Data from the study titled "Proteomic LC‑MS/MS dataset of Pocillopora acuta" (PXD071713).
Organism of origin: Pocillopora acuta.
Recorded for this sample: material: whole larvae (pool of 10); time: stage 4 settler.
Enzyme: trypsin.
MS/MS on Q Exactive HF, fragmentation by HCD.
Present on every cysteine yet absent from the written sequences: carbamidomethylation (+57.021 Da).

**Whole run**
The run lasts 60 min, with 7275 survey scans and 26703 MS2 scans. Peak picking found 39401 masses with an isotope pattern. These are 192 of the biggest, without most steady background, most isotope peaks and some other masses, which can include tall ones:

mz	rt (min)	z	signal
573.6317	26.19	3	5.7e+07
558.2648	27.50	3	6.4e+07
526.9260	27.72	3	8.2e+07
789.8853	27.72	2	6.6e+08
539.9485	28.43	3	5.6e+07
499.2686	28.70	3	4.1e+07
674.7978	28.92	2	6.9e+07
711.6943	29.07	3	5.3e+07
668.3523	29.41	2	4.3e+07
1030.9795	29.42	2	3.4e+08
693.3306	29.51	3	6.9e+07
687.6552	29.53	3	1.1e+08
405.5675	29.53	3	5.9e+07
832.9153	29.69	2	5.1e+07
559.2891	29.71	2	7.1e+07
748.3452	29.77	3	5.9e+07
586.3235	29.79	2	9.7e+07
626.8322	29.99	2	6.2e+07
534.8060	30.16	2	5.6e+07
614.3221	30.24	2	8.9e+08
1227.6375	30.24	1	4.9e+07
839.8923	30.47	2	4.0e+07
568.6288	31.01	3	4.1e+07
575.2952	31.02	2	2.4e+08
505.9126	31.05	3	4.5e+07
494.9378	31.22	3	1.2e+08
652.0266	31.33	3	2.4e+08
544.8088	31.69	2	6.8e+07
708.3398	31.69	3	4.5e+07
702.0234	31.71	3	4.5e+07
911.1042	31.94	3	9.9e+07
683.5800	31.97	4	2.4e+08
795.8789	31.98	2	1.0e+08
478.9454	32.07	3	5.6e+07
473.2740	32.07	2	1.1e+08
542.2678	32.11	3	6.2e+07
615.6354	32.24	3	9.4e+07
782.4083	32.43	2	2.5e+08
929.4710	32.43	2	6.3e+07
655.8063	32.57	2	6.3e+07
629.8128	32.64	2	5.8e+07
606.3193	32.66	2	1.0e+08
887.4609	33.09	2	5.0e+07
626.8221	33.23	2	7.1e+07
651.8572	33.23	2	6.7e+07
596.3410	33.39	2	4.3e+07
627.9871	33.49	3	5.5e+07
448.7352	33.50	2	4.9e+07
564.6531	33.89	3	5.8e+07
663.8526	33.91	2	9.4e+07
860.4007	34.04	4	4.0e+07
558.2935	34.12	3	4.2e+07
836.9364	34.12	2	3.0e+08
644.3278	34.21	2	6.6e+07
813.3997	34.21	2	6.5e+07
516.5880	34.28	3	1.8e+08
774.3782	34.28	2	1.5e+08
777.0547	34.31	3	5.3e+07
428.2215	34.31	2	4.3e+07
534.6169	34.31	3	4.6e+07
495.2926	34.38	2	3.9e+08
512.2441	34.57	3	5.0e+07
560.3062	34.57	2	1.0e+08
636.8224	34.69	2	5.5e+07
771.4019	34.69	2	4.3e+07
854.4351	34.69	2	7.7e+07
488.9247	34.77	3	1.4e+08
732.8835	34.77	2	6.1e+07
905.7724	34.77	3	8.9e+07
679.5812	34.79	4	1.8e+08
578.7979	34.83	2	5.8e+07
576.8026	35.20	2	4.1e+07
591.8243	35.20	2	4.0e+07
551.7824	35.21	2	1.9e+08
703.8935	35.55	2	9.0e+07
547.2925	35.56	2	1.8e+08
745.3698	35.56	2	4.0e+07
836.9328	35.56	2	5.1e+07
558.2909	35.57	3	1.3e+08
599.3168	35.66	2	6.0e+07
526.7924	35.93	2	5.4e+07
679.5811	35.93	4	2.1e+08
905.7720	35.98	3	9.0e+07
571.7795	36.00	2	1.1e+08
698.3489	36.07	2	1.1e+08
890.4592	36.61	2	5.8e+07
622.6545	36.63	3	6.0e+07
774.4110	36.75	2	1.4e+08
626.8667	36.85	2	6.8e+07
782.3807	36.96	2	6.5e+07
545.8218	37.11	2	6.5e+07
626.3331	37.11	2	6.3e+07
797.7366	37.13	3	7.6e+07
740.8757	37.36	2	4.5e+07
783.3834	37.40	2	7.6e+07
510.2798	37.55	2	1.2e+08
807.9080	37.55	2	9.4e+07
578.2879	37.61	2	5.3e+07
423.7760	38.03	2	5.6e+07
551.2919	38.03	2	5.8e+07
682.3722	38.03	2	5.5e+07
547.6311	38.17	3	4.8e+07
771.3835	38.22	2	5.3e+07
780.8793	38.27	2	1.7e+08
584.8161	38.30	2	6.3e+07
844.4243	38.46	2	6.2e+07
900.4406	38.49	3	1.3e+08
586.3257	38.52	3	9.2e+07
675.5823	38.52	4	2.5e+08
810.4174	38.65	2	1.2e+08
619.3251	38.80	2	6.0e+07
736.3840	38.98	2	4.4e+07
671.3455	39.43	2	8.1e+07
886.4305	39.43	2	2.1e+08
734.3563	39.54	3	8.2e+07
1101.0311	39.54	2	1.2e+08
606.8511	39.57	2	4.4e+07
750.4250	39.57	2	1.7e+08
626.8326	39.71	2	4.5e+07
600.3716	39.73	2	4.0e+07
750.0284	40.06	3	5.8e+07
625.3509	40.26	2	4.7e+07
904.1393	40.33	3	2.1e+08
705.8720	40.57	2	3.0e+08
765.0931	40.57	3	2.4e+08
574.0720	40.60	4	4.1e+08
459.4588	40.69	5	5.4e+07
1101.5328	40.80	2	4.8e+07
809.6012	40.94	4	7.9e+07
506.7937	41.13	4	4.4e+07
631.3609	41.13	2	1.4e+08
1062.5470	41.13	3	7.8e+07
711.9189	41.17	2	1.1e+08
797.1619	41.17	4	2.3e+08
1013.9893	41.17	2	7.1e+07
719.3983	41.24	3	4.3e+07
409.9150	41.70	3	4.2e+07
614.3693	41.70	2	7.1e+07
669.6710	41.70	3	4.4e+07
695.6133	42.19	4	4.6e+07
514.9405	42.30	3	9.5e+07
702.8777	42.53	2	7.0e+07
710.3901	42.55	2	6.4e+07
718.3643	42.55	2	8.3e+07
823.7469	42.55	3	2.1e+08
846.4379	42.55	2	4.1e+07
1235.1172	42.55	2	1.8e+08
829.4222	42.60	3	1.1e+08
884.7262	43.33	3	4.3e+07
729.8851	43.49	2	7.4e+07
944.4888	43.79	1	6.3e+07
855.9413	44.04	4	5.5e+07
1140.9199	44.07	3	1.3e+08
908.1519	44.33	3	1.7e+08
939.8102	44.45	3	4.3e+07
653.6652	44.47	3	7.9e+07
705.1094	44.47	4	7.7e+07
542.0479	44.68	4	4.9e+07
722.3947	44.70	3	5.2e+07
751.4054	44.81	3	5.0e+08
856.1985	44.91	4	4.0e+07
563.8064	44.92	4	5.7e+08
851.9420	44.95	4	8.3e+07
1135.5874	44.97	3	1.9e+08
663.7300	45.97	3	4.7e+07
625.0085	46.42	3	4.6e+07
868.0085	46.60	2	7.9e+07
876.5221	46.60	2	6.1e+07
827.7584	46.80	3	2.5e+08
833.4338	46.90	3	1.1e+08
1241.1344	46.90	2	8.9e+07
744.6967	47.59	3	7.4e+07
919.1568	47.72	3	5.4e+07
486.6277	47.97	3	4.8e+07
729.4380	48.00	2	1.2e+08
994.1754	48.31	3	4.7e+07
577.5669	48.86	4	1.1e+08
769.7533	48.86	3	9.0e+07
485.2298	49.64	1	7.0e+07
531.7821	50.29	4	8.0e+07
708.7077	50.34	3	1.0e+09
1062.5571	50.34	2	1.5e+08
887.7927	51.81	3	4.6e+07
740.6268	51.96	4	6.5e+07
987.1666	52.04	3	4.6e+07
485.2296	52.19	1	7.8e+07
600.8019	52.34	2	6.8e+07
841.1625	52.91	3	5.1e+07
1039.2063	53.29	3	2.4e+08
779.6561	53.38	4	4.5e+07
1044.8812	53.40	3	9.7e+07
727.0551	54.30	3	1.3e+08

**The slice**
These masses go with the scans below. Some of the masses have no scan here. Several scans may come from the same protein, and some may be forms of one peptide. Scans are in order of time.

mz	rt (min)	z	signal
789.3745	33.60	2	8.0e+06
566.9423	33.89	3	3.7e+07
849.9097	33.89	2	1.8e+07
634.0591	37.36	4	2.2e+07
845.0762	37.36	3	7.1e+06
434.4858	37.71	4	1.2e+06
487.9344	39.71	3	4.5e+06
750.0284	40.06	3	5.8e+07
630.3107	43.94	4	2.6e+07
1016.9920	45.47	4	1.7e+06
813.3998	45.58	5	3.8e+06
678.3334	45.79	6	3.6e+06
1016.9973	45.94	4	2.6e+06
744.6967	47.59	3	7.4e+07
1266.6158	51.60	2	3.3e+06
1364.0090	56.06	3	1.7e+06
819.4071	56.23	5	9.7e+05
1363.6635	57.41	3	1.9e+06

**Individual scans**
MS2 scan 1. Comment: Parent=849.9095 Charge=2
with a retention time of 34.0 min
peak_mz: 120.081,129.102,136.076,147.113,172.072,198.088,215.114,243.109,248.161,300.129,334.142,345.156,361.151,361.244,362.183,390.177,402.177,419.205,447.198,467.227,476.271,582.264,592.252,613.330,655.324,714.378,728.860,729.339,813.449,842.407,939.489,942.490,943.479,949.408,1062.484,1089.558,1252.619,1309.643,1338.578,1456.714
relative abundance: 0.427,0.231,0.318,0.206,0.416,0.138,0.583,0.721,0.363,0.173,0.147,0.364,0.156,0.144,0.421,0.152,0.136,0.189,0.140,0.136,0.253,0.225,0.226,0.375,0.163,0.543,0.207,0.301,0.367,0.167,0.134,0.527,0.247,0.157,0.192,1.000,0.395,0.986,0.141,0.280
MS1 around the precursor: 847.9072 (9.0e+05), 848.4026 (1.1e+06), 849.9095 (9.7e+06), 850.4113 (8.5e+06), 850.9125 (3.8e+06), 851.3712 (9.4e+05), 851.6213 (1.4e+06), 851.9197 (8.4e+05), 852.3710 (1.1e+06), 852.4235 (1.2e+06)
Peak assignments:
120.081 → imm F
129.102 → y1-H2O
136.076 → imm Y
147.113 → y1
172.072 → b3
215.114 → a4
243.109 → b4
248.161 → y2
361.244 → y3
362.183 → a5
390.177 → b5
419.205 → a6
447.198 → b6
467.227 → int. EVTH
476.271 → y4
592.252 → b7-H2O
613.330 → y5
655.324 → y11++
714.378 → y6
728.860 → y12++
813.449 → y7
942.490 → y8
1089.558 → y9
1252.619 → y10
1309.643 → y11
1338.578 → b13
1456.714 → y12
Rank 1: GGGAFGYFEVTHDITK
How sure: very high

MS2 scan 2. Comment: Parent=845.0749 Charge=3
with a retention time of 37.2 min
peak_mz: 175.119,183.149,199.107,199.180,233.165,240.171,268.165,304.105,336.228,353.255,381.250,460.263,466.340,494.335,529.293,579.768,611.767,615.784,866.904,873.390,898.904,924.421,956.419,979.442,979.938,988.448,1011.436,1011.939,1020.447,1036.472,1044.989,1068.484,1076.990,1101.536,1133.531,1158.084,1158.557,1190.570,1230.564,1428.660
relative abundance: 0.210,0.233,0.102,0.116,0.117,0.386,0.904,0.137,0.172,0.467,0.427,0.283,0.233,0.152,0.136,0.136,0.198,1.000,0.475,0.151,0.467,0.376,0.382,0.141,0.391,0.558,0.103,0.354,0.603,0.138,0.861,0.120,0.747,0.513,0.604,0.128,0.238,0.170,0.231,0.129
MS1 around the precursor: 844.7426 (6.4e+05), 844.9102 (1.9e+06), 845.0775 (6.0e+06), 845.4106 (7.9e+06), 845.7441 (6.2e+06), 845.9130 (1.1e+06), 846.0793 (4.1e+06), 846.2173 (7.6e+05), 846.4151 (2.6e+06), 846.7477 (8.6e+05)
Peak assignments:
175.119 → y1
240.171 → a3
268.165 → b3
353.255 → a4
381.250 → b4
460.263 → y3
466.340 → a5
494.335 → b5
579.768 → y9-CH4SO++
611.767 → y9++
866.904 → y14-CH4SO++
898.904 → y14++
924.421 → y15-CH4SO++
956.419 → y15++
988.448 → y16-CH4SO++
1011.436 → y16-H2O++
1011.939 → y16-NH3++
1020.447 → y16++
1044.989 → y17-CH4SO++
1068.484 → y17-NH3++
1076.990 → y17++
1101.536 → y18-CH4SO++
1133.531 → y18++
Rank 1: GPILLQDAQFLDEM(+15.99)SHFDRER
How sure: high

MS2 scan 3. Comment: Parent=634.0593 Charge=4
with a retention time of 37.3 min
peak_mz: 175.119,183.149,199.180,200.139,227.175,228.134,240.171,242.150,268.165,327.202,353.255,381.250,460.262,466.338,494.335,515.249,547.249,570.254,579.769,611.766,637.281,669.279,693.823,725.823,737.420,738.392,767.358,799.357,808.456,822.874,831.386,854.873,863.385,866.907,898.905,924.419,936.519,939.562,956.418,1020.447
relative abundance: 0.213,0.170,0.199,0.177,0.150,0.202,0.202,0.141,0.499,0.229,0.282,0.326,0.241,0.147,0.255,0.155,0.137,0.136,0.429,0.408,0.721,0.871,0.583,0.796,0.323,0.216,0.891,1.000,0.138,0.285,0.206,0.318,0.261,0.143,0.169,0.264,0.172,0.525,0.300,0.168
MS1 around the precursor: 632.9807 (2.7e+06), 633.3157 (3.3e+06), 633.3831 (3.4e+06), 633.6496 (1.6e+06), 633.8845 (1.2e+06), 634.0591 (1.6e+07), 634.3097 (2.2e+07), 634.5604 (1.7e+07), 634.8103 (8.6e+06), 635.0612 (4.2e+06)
Same neutral mass as scan 2, in a different charge state and at about the same time. Recurring here: that scan's b4, b5, y1, y3, y9++, y14++, y15++ and y16++.
Peak assignments:
175.119 → y1
199.180 → int. IL-CO
227.175 → int. IL
240.171 → a3
242.150 → int. LQ
268.165 → b3
353.255 → a4
381.250 → b4
460.262 → y3
466.338 → a5
494.335 → b5
515.249 → y8-CH4SO++
547.249 → y8++
579.769 → y9-CH4SO++
611.766 → y9++
637.281 → y10-CH4SO++
669.279 → y10++
693.823 → y11-CH4SO++
725.823 → y11++
737.420 → b7
767.358 → y12-CH4SO++
799.357 → y12++
808.456 → b8
831.386 → y13-CH4SO++
854.873 → y13-NH3++
863.385 → y13++
866.907 → y14-CH4SO++
898.905 → y14++
924.419 → y15-CH4SO++
936.519 → b9
956.418 → y15++
1020.447 → y16++
Rank 1: GPILLQDAQFLDEM(+15.99)SHFDRER
How sure: very high

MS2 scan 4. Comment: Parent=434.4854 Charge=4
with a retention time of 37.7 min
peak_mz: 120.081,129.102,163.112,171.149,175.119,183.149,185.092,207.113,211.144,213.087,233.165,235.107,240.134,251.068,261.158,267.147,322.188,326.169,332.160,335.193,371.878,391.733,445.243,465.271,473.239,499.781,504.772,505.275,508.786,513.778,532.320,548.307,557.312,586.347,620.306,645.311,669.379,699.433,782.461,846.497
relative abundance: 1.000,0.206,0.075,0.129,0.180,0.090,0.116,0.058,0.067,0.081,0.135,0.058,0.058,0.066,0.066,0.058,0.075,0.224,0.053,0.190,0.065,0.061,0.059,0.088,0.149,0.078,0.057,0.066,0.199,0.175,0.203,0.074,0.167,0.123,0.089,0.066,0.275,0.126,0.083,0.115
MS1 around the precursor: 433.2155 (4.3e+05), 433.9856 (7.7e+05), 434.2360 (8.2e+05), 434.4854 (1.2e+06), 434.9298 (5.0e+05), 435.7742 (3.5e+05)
Peak assignments:
120.081 → imm F
175.119 → y1
183.149 → int. PI-CO
185.092 → a2
207.113 → int. SF-CO
211.144 → int. PI
213.087 → b2
233.165 → int. IF-CO
235.107 → int. SF
261.158 → int. IF
326.169 → b3
332.160 → int. FPS
335.193 → y5++
371.878 → y9+++
391.733 → y6++
445.243 → a4
465.271 → y7++
473.239 → b4
499.781 → y8-H2O++
508.786 → y8++
532.320 → y4
548.307 → y9-H2O++
557.312 → y9++
620.306 → b5
669.379 → y5
782.461 → y6
Rank 1: DPIFFPSFIHTQKR picked at isotope +2
How sure: very high

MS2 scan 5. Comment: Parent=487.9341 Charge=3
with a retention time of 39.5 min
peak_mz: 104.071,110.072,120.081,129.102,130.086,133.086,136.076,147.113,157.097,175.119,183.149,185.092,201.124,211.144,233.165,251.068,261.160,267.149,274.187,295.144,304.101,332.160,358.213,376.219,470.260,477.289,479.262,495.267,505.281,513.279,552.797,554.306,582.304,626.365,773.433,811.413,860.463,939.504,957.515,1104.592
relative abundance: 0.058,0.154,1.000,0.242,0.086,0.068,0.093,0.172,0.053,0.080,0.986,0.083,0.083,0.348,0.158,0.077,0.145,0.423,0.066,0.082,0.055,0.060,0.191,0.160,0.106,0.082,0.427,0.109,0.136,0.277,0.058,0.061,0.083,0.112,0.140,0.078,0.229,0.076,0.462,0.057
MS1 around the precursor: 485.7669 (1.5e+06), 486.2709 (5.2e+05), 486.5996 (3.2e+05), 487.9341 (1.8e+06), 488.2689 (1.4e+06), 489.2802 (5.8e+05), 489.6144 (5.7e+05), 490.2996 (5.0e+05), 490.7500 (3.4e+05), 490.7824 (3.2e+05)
Peak assignments:
110.072 → imm H
120.081 → imm F
129.102 → y1-H2O
130.086 → y1-NH3
147.113 → y1
157.097 → int. PS-CO
183.149 → a2
185.092 → int. PS
211.144 → b2
233.165 → int. IF-CO
261.160 → int. IF
267.149 → int. FF-CO
295.144 → int. FF
332.160 → int. FPS
358.213 → b3
376.219 → y3
470.260 → y8-H2O++
477.289 → a4
479.262 → y8++
495.267 → y4-H2O
505.281 → b4
513.279 → y4
552.797 → y9++
582.304 → int. PSFIH
626.365 → y5
773.433 → y6
860.463 → y7
939.504 → y8-H2O
957.515 → y8
1104.592 → y9
Rank 1: PIFFPSFIHTQK
How sure: very high

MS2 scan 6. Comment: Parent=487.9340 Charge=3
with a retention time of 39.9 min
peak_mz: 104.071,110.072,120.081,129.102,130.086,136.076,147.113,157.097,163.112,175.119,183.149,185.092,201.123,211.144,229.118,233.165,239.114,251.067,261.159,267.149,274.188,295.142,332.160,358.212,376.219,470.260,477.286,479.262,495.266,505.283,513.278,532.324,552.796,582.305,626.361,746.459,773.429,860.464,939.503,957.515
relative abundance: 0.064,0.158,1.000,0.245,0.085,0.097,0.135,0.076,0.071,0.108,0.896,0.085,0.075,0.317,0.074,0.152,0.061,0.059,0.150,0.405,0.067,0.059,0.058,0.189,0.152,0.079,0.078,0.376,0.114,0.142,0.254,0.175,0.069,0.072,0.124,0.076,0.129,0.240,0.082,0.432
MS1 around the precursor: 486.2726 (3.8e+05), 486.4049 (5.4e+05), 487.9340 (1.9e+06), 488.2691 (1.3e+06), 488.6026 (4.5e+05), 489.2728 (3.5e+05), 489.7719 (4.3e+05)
Same precursor as scan 5 and at about the same time. Shared peaks include scan 5's y3, y4, y5, y6, y7, y8, y8++ and y9++.
Peak assignments:
110.072 → imm H
120.081 → imm F
129.102 → y1-H2O
130.086 → y1-NH3
147.113 → y1
157.097 → int. PS-CO
183.149 → a2
185.092 → int. PS
211.144 → b2
233.165 → int. IF-CO
239.114 → int. HT
261.159 → int. IF
267.149 → int. FF-CO
295.142 → int. FF
332.160 → int. FPS
358.212 → b3
376.219 → y3
470.260 → y8-H2O++
477.286 → a4
479.262 → y8++
495.266 → y4-H2O
505.283 → b4
513.278 → y4
552.796 → y9++
582.305 → int. PSFIH
626.361 → y5
773.429 → y6
860.464 → y7
939.503 → y8-H2O
957.515 → y8
Rank 1: PIFFPSFIHTQK
How sure: very high

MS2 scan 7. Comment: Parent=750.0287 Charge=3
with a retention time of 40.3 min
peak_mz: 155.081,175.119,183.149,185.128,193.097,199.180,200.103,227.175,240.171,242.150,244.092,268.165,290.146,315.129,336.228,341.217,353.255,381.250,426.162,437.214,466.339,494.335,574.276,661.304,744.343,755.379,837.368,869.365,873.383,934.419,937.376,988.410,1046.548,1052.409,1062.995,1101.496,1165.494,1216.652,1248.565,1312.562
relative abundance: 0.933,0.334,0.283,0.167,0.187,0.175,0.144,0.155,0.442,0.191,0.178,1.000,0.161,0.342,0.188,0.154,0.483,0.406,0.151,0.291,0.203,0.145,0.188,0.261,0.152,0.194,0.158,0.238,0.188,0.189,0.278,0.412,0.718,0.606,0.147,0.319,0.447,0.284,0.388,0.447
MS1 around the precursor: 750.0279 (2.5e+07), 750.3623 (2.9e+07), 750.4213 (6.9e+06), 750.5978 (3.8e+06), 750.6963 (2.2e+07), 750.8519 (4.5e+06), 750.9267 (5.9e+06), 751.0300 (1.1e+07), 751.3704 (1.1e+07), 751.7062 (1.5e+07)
Relative to scan 2, the neutral mass is about 285.14 Da lighter. The peaks in common include scan 2's b3, b4, b5 and y1. Moved by the same mass, divided by the ion's charge: scan 2's y17++ to 934.419 (y15++ here).
Peak assignments:
155.081 → b2
175.119 → y1
199.180 → int. IL-CO
200.103 → int. AQ
227.175 → int. IL
240.171 → a3
242.150 → int. LQ
244.092 → int. QD
268.165 → b3
290.146 → y2
315.129 → int. QDA
353.255 → a4
381.250 → b4
437.214 → y3
466.339 → a5
494.335 → b5
574.276 → y4
661.304 → y5
744.343 → y6-CH4SO
869.365 → y14-NH3++
873.383 → y7-CH4SO
934.419 → y15++
937.376 → y7
988.410 → y8-CH4SO
1052.409 → y8
1101.496 → y9-CH4SO
1165.494 → y9
1248.565 → y10-CH4SO
1312.562 → y10
Rank 1: GPILLQDAQFLDEM(+15.99)SHFDR
How sure: very high

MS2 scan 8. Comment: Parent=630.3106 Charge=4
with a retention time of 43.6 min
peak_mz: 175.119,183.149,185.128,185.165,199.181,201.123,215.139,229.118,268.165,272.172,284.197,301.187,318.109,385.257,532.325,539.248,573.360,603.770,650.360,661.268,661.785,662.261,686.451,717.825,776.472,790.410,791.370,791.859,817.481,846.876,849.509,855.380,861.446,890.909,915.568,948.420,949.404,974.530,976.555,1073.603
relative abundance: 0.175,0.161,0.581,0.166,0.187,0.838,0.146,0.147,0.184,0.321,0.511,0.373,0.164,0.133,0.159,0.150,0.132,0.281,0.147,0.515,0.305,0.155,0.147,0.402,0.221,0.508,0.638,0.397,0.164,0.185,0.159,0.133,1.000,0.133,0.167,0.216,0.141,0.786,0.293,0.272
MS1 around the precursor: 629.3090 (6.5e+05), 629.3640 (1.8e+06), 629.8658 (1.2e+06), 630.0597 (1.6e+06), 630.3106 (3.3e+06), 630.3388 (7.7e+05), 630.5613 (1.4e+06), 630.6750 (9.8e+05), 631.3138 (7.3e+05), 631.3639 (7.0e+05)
Peak assignments:
175.119 → y1
268.165 → b3
539.248 → y8++
603.770 → y9++
717.825 → y11++
846.876 → y13-NH3++
890.909 → y14++
948.420 → y15++
Rank 1: GPILLQDAQFLDEMSHFDRER picked at isotope +1
How sure: high

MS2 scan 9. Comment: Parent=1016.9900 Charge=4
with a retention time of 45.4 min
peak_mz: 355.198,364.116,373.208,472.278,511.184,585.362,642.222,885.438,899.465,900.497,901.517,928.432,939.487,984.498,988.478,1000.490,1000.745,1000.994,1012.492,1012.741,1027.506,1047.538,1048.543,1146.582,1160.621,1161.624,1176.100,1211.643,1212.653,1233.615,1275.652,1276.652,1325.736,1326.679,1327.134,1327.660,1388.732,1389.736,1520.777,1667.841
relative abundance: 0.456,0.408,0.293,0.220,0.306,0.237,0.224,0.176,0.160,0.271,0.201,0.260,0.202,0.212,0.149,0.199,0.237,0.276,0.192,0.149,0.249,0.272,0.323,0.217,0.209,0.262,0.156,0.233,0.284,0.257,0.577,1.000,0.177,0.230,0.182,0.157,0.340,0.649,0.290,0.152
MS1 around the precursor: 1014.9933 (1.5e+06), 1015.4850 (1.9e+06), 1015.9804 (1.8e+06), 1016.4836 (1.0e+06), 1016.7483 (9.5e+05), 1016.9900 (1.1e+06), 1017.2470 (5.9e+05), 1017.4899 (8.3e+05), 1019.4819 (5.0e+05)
Peak assignments:
928.432 → y7
1000.745 → precursor-CH4SO++++
1000.994 → precursor-CH4SO++++ M+1
1012.492 → precursor-NH3++++
1012.741 → precursor-NH3++++ M+1
1027.506 → y8
1176.100 → y19++
1233.615 → y20++
1327.134 → b22-H2O++
Rank 1: N(+0.98)PVTHLKDPDM(+15.99)FWDFITLRPETTHQVCFLFADR picked at isotope +1
How sure: very low
Other candidates: NPVTHLKDPDM(+15.99)FWDFITLRPETTHQVCFLFADR picked at isotope +2 (very low)
A deamidated peptide is hard to tell from a heavier isotope of the unmodified one.

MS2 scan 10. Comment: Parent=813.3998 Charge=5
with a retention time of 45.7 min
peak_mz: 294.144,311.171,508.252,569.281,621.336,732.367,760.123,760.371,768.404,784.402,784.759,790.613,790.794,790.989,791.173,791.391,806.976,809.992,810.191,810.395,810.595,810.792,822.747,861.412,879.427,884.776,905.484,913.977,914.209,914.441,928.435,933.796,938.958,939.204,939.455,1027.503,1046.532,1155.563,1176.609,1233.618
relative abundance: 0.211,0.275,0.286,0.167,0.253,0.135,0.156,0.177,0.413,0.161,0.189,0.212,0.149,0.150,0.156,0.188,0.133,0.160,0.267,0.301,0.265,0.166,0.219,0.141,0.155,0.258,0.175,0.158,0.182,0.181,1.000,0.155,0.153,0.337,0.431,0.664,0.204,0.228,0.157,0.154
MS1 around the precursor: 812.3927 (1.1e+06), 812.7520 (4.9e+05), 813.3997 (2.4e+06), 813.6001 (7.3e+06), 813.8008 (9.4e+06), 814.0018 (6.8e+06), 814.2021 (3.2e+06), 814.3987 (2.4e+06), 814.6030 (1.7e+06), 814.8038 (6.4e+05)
Peak assignments:
294.144 → b3-NH3
311.171 → b3
508.252 → y4
569.281 → y9-H2O++
621.336 → y5
768.404 → y6
784.402 → y19+++
809.992 → precursor-NH3^5
810.191 → precursor-NH3^5 M+1
810.395 → precursor-NH3^5 M+2
810.595 → precursor-NH3^5 M+3
822.747 → y20+++
884.776 → y21+++
905.484 → b8
928.435 → y7
933.796 → y22+++
938.958 → y15++
1027.503 → y8
1155.563 → y9
1233.618 → y20++
Rank 1: NPVTHLKDPDM(+15.99)FWDFITLRPETTHQVCFLFADR
How sure: high

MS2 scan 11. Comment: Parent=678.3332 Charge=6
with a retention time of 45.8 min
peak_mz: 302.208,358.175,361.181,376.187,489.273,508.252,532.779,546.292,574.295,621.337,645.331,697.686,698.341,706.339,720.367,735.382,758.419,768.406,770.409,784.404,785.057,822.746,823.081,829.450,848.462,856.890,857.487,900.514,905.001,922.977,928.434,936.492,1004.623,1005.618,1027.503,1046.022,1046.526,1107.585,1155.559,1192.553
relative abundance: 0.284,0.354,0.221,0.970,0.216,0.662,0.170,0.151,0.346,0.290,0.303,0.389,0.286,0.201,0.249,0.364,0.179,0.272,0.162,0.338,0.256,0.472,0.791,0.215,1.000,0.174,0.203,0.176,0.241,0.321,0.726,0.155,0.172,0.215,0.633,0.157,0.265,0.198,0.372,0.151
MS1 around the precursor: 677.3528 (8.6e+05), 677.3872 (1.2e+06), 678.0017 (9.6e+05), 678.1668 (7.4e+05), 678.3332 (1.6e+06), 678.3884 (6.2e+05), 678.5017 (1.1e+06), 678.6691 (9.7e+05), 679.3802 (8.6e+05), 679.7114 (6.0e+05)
Peak assignments:
361.181 → y3
376.187 → int. DFI
508.252 → y4
621.337 → y5
645.331 → b6-NH3
697.686 → y17+++
706.339 → b12++
735.382 → y18+++
768.406 → y6
784.404 → y19+++
822.746 → y20+++
823.081 → y20+++ M+1
856.890 → b14++
928.434 → y7
1027.503 → y8
1046.022 → y17++
1046.526 → y17++ M+1
1155.559 → y9
Rank 1: NPVTHLKDPDM(+15.99)FWDFITLRPETTHQVCFLFADR picked at isotope +2
How sure: moderate

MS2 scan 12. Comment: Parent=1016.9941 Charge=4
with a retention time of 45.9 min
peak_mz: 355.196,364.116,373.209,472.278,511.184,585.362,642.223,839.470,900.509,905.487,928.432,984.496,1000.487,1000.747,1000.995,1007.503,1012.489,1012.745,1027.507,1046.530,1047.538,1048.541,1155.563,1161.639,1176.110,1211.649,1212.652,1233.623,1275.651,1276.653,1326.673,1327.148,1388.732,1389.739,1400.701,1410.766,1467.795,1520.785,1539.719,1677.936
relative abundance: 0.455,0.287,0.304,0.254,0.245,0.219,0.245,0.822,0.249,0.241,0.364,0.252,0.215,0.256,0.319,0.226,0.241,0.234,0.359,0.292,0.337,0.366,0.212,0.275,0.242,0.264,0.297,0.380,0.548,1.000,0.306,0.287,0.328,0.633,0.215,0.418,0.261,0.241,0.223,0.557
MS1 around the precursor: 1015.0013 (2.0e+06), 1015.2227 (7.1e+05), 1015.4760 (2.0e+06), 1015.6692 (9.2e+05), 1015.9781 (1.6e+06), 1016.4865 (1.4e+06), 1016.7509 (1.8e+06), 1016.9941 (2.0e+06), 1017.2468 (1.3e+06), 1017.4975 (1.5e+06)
Peak assignments:
905.487 → b8
928.432 → y7
1027.507 → y8
1155.563 → y9
1176.110 → y19++
1233.623 → y20++
1326.673 → y21++
1327.148 → b22-NH3++
Rank 1: NPVTHLKDPDM(+15.99)FWDFITLRPETTHQVCFLFADR picked at isotope +2
How sure: low

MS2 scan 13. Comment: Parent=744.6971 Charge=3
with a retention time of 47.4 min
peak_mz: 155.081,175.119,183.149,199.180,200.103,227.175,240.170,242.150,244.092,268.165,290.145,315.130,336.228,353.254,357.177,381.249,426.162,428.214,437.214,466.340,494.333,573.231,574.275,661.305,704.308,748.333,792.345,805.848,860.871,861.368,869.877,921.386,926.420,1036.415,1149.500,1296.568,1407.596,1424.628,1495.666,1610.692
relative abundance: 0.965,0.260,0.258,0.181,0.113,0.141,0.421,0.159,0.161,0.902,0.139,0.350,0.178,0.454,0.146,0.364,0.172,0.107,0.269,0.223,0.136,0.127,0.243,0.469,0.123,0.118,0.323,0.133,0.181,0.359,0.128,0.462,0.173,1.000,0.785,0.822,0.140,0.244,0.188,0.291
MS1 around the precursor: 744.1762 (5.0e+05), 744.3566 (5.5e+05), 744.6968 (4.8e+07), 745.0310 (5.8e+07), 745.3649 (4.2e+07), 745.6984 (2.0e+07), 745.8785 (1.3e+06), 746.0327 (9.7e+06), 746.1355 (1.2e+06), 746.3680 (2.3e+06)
Relative to scan 7, the neutral mass is about 15.99 Da lighter. Recurring here: that scan's b3, b4, b5, y1, y2, y3, y4 and y5. Moved by the same mass, divided by the ion's charge: scan 7's y7 to 921.386, y8 to 1036.415, y9 to 1149.500, y10 to 1296.568, y15++ to 926.420.
Peak assignments:
155.081 → b2
175.119 → y1
199.180 → int. IL-CO
200.103 → int. AQ
227.175 → int. IL
240.170 → a3
242.150 → int. LQ
244.092 → int. QD
268.165 → b3
290.145 → y2
315.130 → int. QDA
353.254 → a4
357.177 → int. LQD
381.249 → b4
428.214 → int. LQDA
437.214 → y3
466.340 → a5
494.333 → b5
574.275 → y4
661.305 → y5
704.308 → y11-NH3++
748.333 → y12++
792.345 → y6
805.848 → y13++
860.871 → y14-H2O++
861.368 → y14-NH3++
869.877 → y14++
921.386 → y7
926.420 → y15++
1036.415 → y8
1149.500 → y9
1296.568 → y10
1407.596 → y11-NH3
1424.628 → y11
1495.666 → y12
1610.692 → y13
Rank 1: GPILLQDAQFLDEMSHFDR
How sure: very high

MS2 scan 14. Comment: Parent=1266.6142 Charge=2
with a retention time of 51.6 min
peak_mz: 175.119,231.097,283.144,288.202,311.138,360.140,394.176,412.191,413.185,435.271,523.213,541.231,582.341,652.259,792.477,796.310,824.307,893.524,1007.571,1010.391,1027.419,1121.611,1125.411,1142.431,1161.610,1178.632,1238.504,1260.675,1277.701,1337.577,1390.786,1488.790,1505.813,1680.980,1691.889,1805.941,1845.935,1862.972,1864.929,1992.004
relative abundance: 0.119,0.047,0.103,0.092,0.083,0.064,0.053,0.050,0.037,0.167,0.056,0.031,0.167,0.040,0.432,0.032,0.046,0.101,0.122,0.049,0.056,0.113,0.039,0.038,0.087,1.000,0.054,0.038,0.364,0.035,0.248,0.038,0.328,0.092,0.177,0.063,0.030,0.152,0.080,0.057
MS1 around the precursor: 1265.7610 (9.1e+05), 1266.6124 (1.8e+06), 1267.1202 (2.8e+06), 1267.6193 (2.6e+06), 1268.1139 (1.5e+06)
Peak assignments:
175.119 → y1
231.097 → int. TE
283.144 → a2
288.202 → y2
311.138 → b2
360.140 → int. TEE
394.176 → b3-H2O
412.191 → b3
435.271 → y3
523.213 → b4-H2O
541.231 → b4
582.341 → y4
652.259 → b5-H2O
792.477 → y6
824.307 → b7-NH3
893.524 → y7
1007.571 → y8
1010.391 → b8-NH3
1027.419 → b8
1121.611 → y9
1125.411 → b9-NH3
1142.431 → b9
1161.610 → y10-NH3
1178.632 → y10
1238.504 → b10-NH3
1260.675 → y11-NH3
1277.701 → y11
1337.577 → b11-NH3
1390.786 → y12
1488.790 → y13-NH3
1505.813 → y13
1691.889 → y14
1805.941 → y15
1845.935 → y16-NH3
1862.972 → y16
1992.004 → y17
Rank 1: FYTEEGNWDLVGNNTPIFFIR
How sure: very high

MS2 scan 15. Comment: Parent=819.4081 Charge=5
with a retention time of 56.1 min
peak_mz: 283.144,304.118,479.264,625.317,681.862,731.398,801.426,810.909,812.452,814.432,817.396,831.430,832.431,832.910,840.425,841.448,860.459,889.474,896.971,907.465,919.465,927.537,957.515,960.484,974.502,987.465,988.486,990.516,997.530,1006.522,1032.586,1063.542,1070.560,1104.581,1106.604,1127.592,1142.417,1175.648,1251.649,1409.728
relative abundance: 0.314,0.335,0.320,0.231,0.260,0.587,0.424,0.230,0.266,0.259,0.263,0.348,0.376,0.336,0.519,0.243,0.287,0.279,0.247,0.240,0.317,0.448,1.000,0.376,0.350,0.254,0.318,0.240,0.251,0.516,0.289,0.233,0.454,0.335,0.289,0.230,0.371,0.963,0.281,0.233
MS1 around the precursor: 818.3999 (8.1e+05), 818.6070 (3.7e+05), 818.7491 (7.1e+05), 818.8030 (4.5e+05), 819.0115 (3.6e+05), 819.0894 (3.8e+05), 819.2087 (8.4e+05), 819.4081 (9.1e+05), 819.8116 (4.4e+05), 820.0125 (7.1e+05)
Peak assignments:
283.144 → a2
479.264 → y8++
731.398 → y12++
860.459 → y7
957.515 → y8
1070.560 → y17++
1104.581 → y9
1175.648 → y19++
1251.649 → y10
1409.728 → y24-NH3++
Rank 1: FYTEEGNWDLVGNNTPIFFIRDPIFFPSFIHTQK picked at isotope +3
How sure: very low
Other candidates: FYTEEGNWDLVGN(+0.98)NTPIFFIRDPIFFPSFIHTQK picked at isotope +2 (very low); FYTEEGN(+0.98)WDLVGNNTPIFFIRDPIFFPSFIHTQK picked at isotope +2 (very low); FYTEEGNWDLVGNN(+0.98)TPIFFIRDPIFFPSFIHTQK picked at isotope +2 (very low)
A deamidated peptide is hard to tell from a heavier isotope of the unmodified one.

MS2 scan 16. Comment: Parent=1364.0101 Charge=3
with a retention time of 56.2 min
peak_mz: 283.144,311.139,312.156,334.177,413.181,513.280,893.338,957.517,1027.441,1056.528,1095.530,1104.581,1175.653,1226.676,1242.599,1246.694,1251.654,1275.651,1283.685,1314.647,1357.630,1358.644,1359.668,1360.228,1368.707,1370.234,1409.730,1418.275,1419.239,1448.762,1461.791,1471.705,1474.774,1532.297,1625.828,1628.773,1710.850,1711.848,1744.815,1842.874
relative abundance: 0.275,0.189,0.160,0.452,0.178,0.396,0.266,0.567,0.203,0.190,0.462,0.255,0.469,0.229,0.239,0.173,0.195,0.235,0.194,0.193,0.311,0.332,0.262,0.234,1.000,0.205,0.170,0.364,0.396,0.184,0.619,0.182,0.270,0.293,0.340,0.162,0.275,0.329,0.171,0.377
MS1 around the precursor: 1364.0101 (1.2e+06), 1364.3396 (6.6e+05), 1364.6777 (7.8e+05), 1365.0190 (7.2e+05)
Against scan 5, this peptide measures about 2628.23 Da heavier. The peaks in common include that scan's y4, y8 and y9.
Peak assignments:
283.144 → a2
311.139 → b2
513.280 → y4
957.517 → y8
1104.581 → y9
1175.653 → y19++
1251.654 → y10
1360.228 → y23-NH3++
1368.707 → y23++
1409.730 → y24-NH3++
1418.275 → y24++
1461.791 → y12
1474.774 → y25++
1532.297 → y26++
1710.850 → y29++
Rank 1: FYTEEGNWDLVGNNTPIFFIRDPIFFPSFIHTQK
How sure: high
Likely also present: SLGQNPTEAELQDM(+15.99)INEVDADGNGTIDFPEFLTMMAR, charge 3, m/z 1362.62; its peaks: y9 1095.530, y10 1242.599, y11 1357.630, y14 1628.773

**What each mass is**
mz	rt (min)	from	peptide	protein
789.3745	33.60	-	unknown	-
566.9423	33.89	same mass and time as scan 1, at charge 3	GGGAFGYFEVTHDITK	Catalase (A0A3M6TQ00)
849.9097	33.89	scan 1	GGGAFGYFEVTHDITK	Catalase (A0A3M6TQ00)
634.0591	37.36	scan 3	GPILLQDAQFLDEM(+15.99)SHFDRER	Catalase (A0A3M6TQ00)
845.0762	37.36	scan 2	GPILLQDAQFLDEM(+15.99)SHFDRER	Catalase (A0A3M6TQ00)
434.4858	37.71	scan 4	DPIFFPSFIHTQKR picked at isotope +2	Catalase (A0A3M6TQ00)
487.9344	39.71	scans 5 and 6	PIFFPSFIHTQK	Catalase (A0A3M6TQ00)
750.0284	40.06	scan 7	GPILLQDAQFLDEM(+15.99)SHFDR	Catalase (A0A3M6TQ00)
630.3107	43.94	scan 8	GPILLQDAQFLDEMSHFDRER picked at isotope +1	Catalase (A0A3M6TQ00)
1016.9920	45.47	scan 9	N(+0.98)PVTHLKDPDM(+15.99)FWDFITLRPETTHQVCFLFADR picked at isotope +1 (only a guess)	Catalase (A0A3M6TQ00), if the peptide is right
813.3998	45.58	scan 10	NPVTHLKDPDM(+15.99)FWDFITLRPETTHQVCFLFADR	Catalase (A0A3M6TQ00)
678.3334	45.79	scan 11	NPVTHLKDPDM(+15.99)FWDFITLRPETTHQVCFLFADR picked at isotope +2 (uncertain)	Catalase (A0A3M6TQ00), if the peptide is right
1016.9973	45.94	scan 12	NPVTHLKDPDM(+15.99)FWDFITLRPETTHQVCFLFADR picked at isotope +2 (uncertain)	Catalase (A0A3M6TQ00), if the peptide is right
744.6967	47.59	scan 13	GPILLQDAQFLDEMSHFDR	Catalase (A0A3M6TQ00)
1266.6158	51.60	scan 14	FYTEEGNWDLVGNNTPIFFIR	Catalase (A0A3M6TQ00)
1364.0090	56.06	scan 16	FYTEEGNWDLVGNNTPIFFIRDPIFFPSFIHTQK	Catalase (A0A3M6TQ00)
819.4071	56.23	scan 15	FYTEEGNWDLVGNNTPIFFIRDPIFFPSFIHTQK picked at isotope +3 (only a guess)	Catalase (A0A3M6TQ00), if the peptide is right
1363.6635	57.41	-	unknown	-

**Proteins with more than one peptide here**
- Scans 1, 2, 3, 4, 5, 6, 7, 8, 10, 13, 14 and 16: 8 peptides of Catalase (pdam_00001882, A0A3M6TQ00, Pocillopora damicornis). These scans cover residues 68-88, 98-113 and 156-223 of its 540 residues. Scans 9, 11, 12 and 15 may belong here too.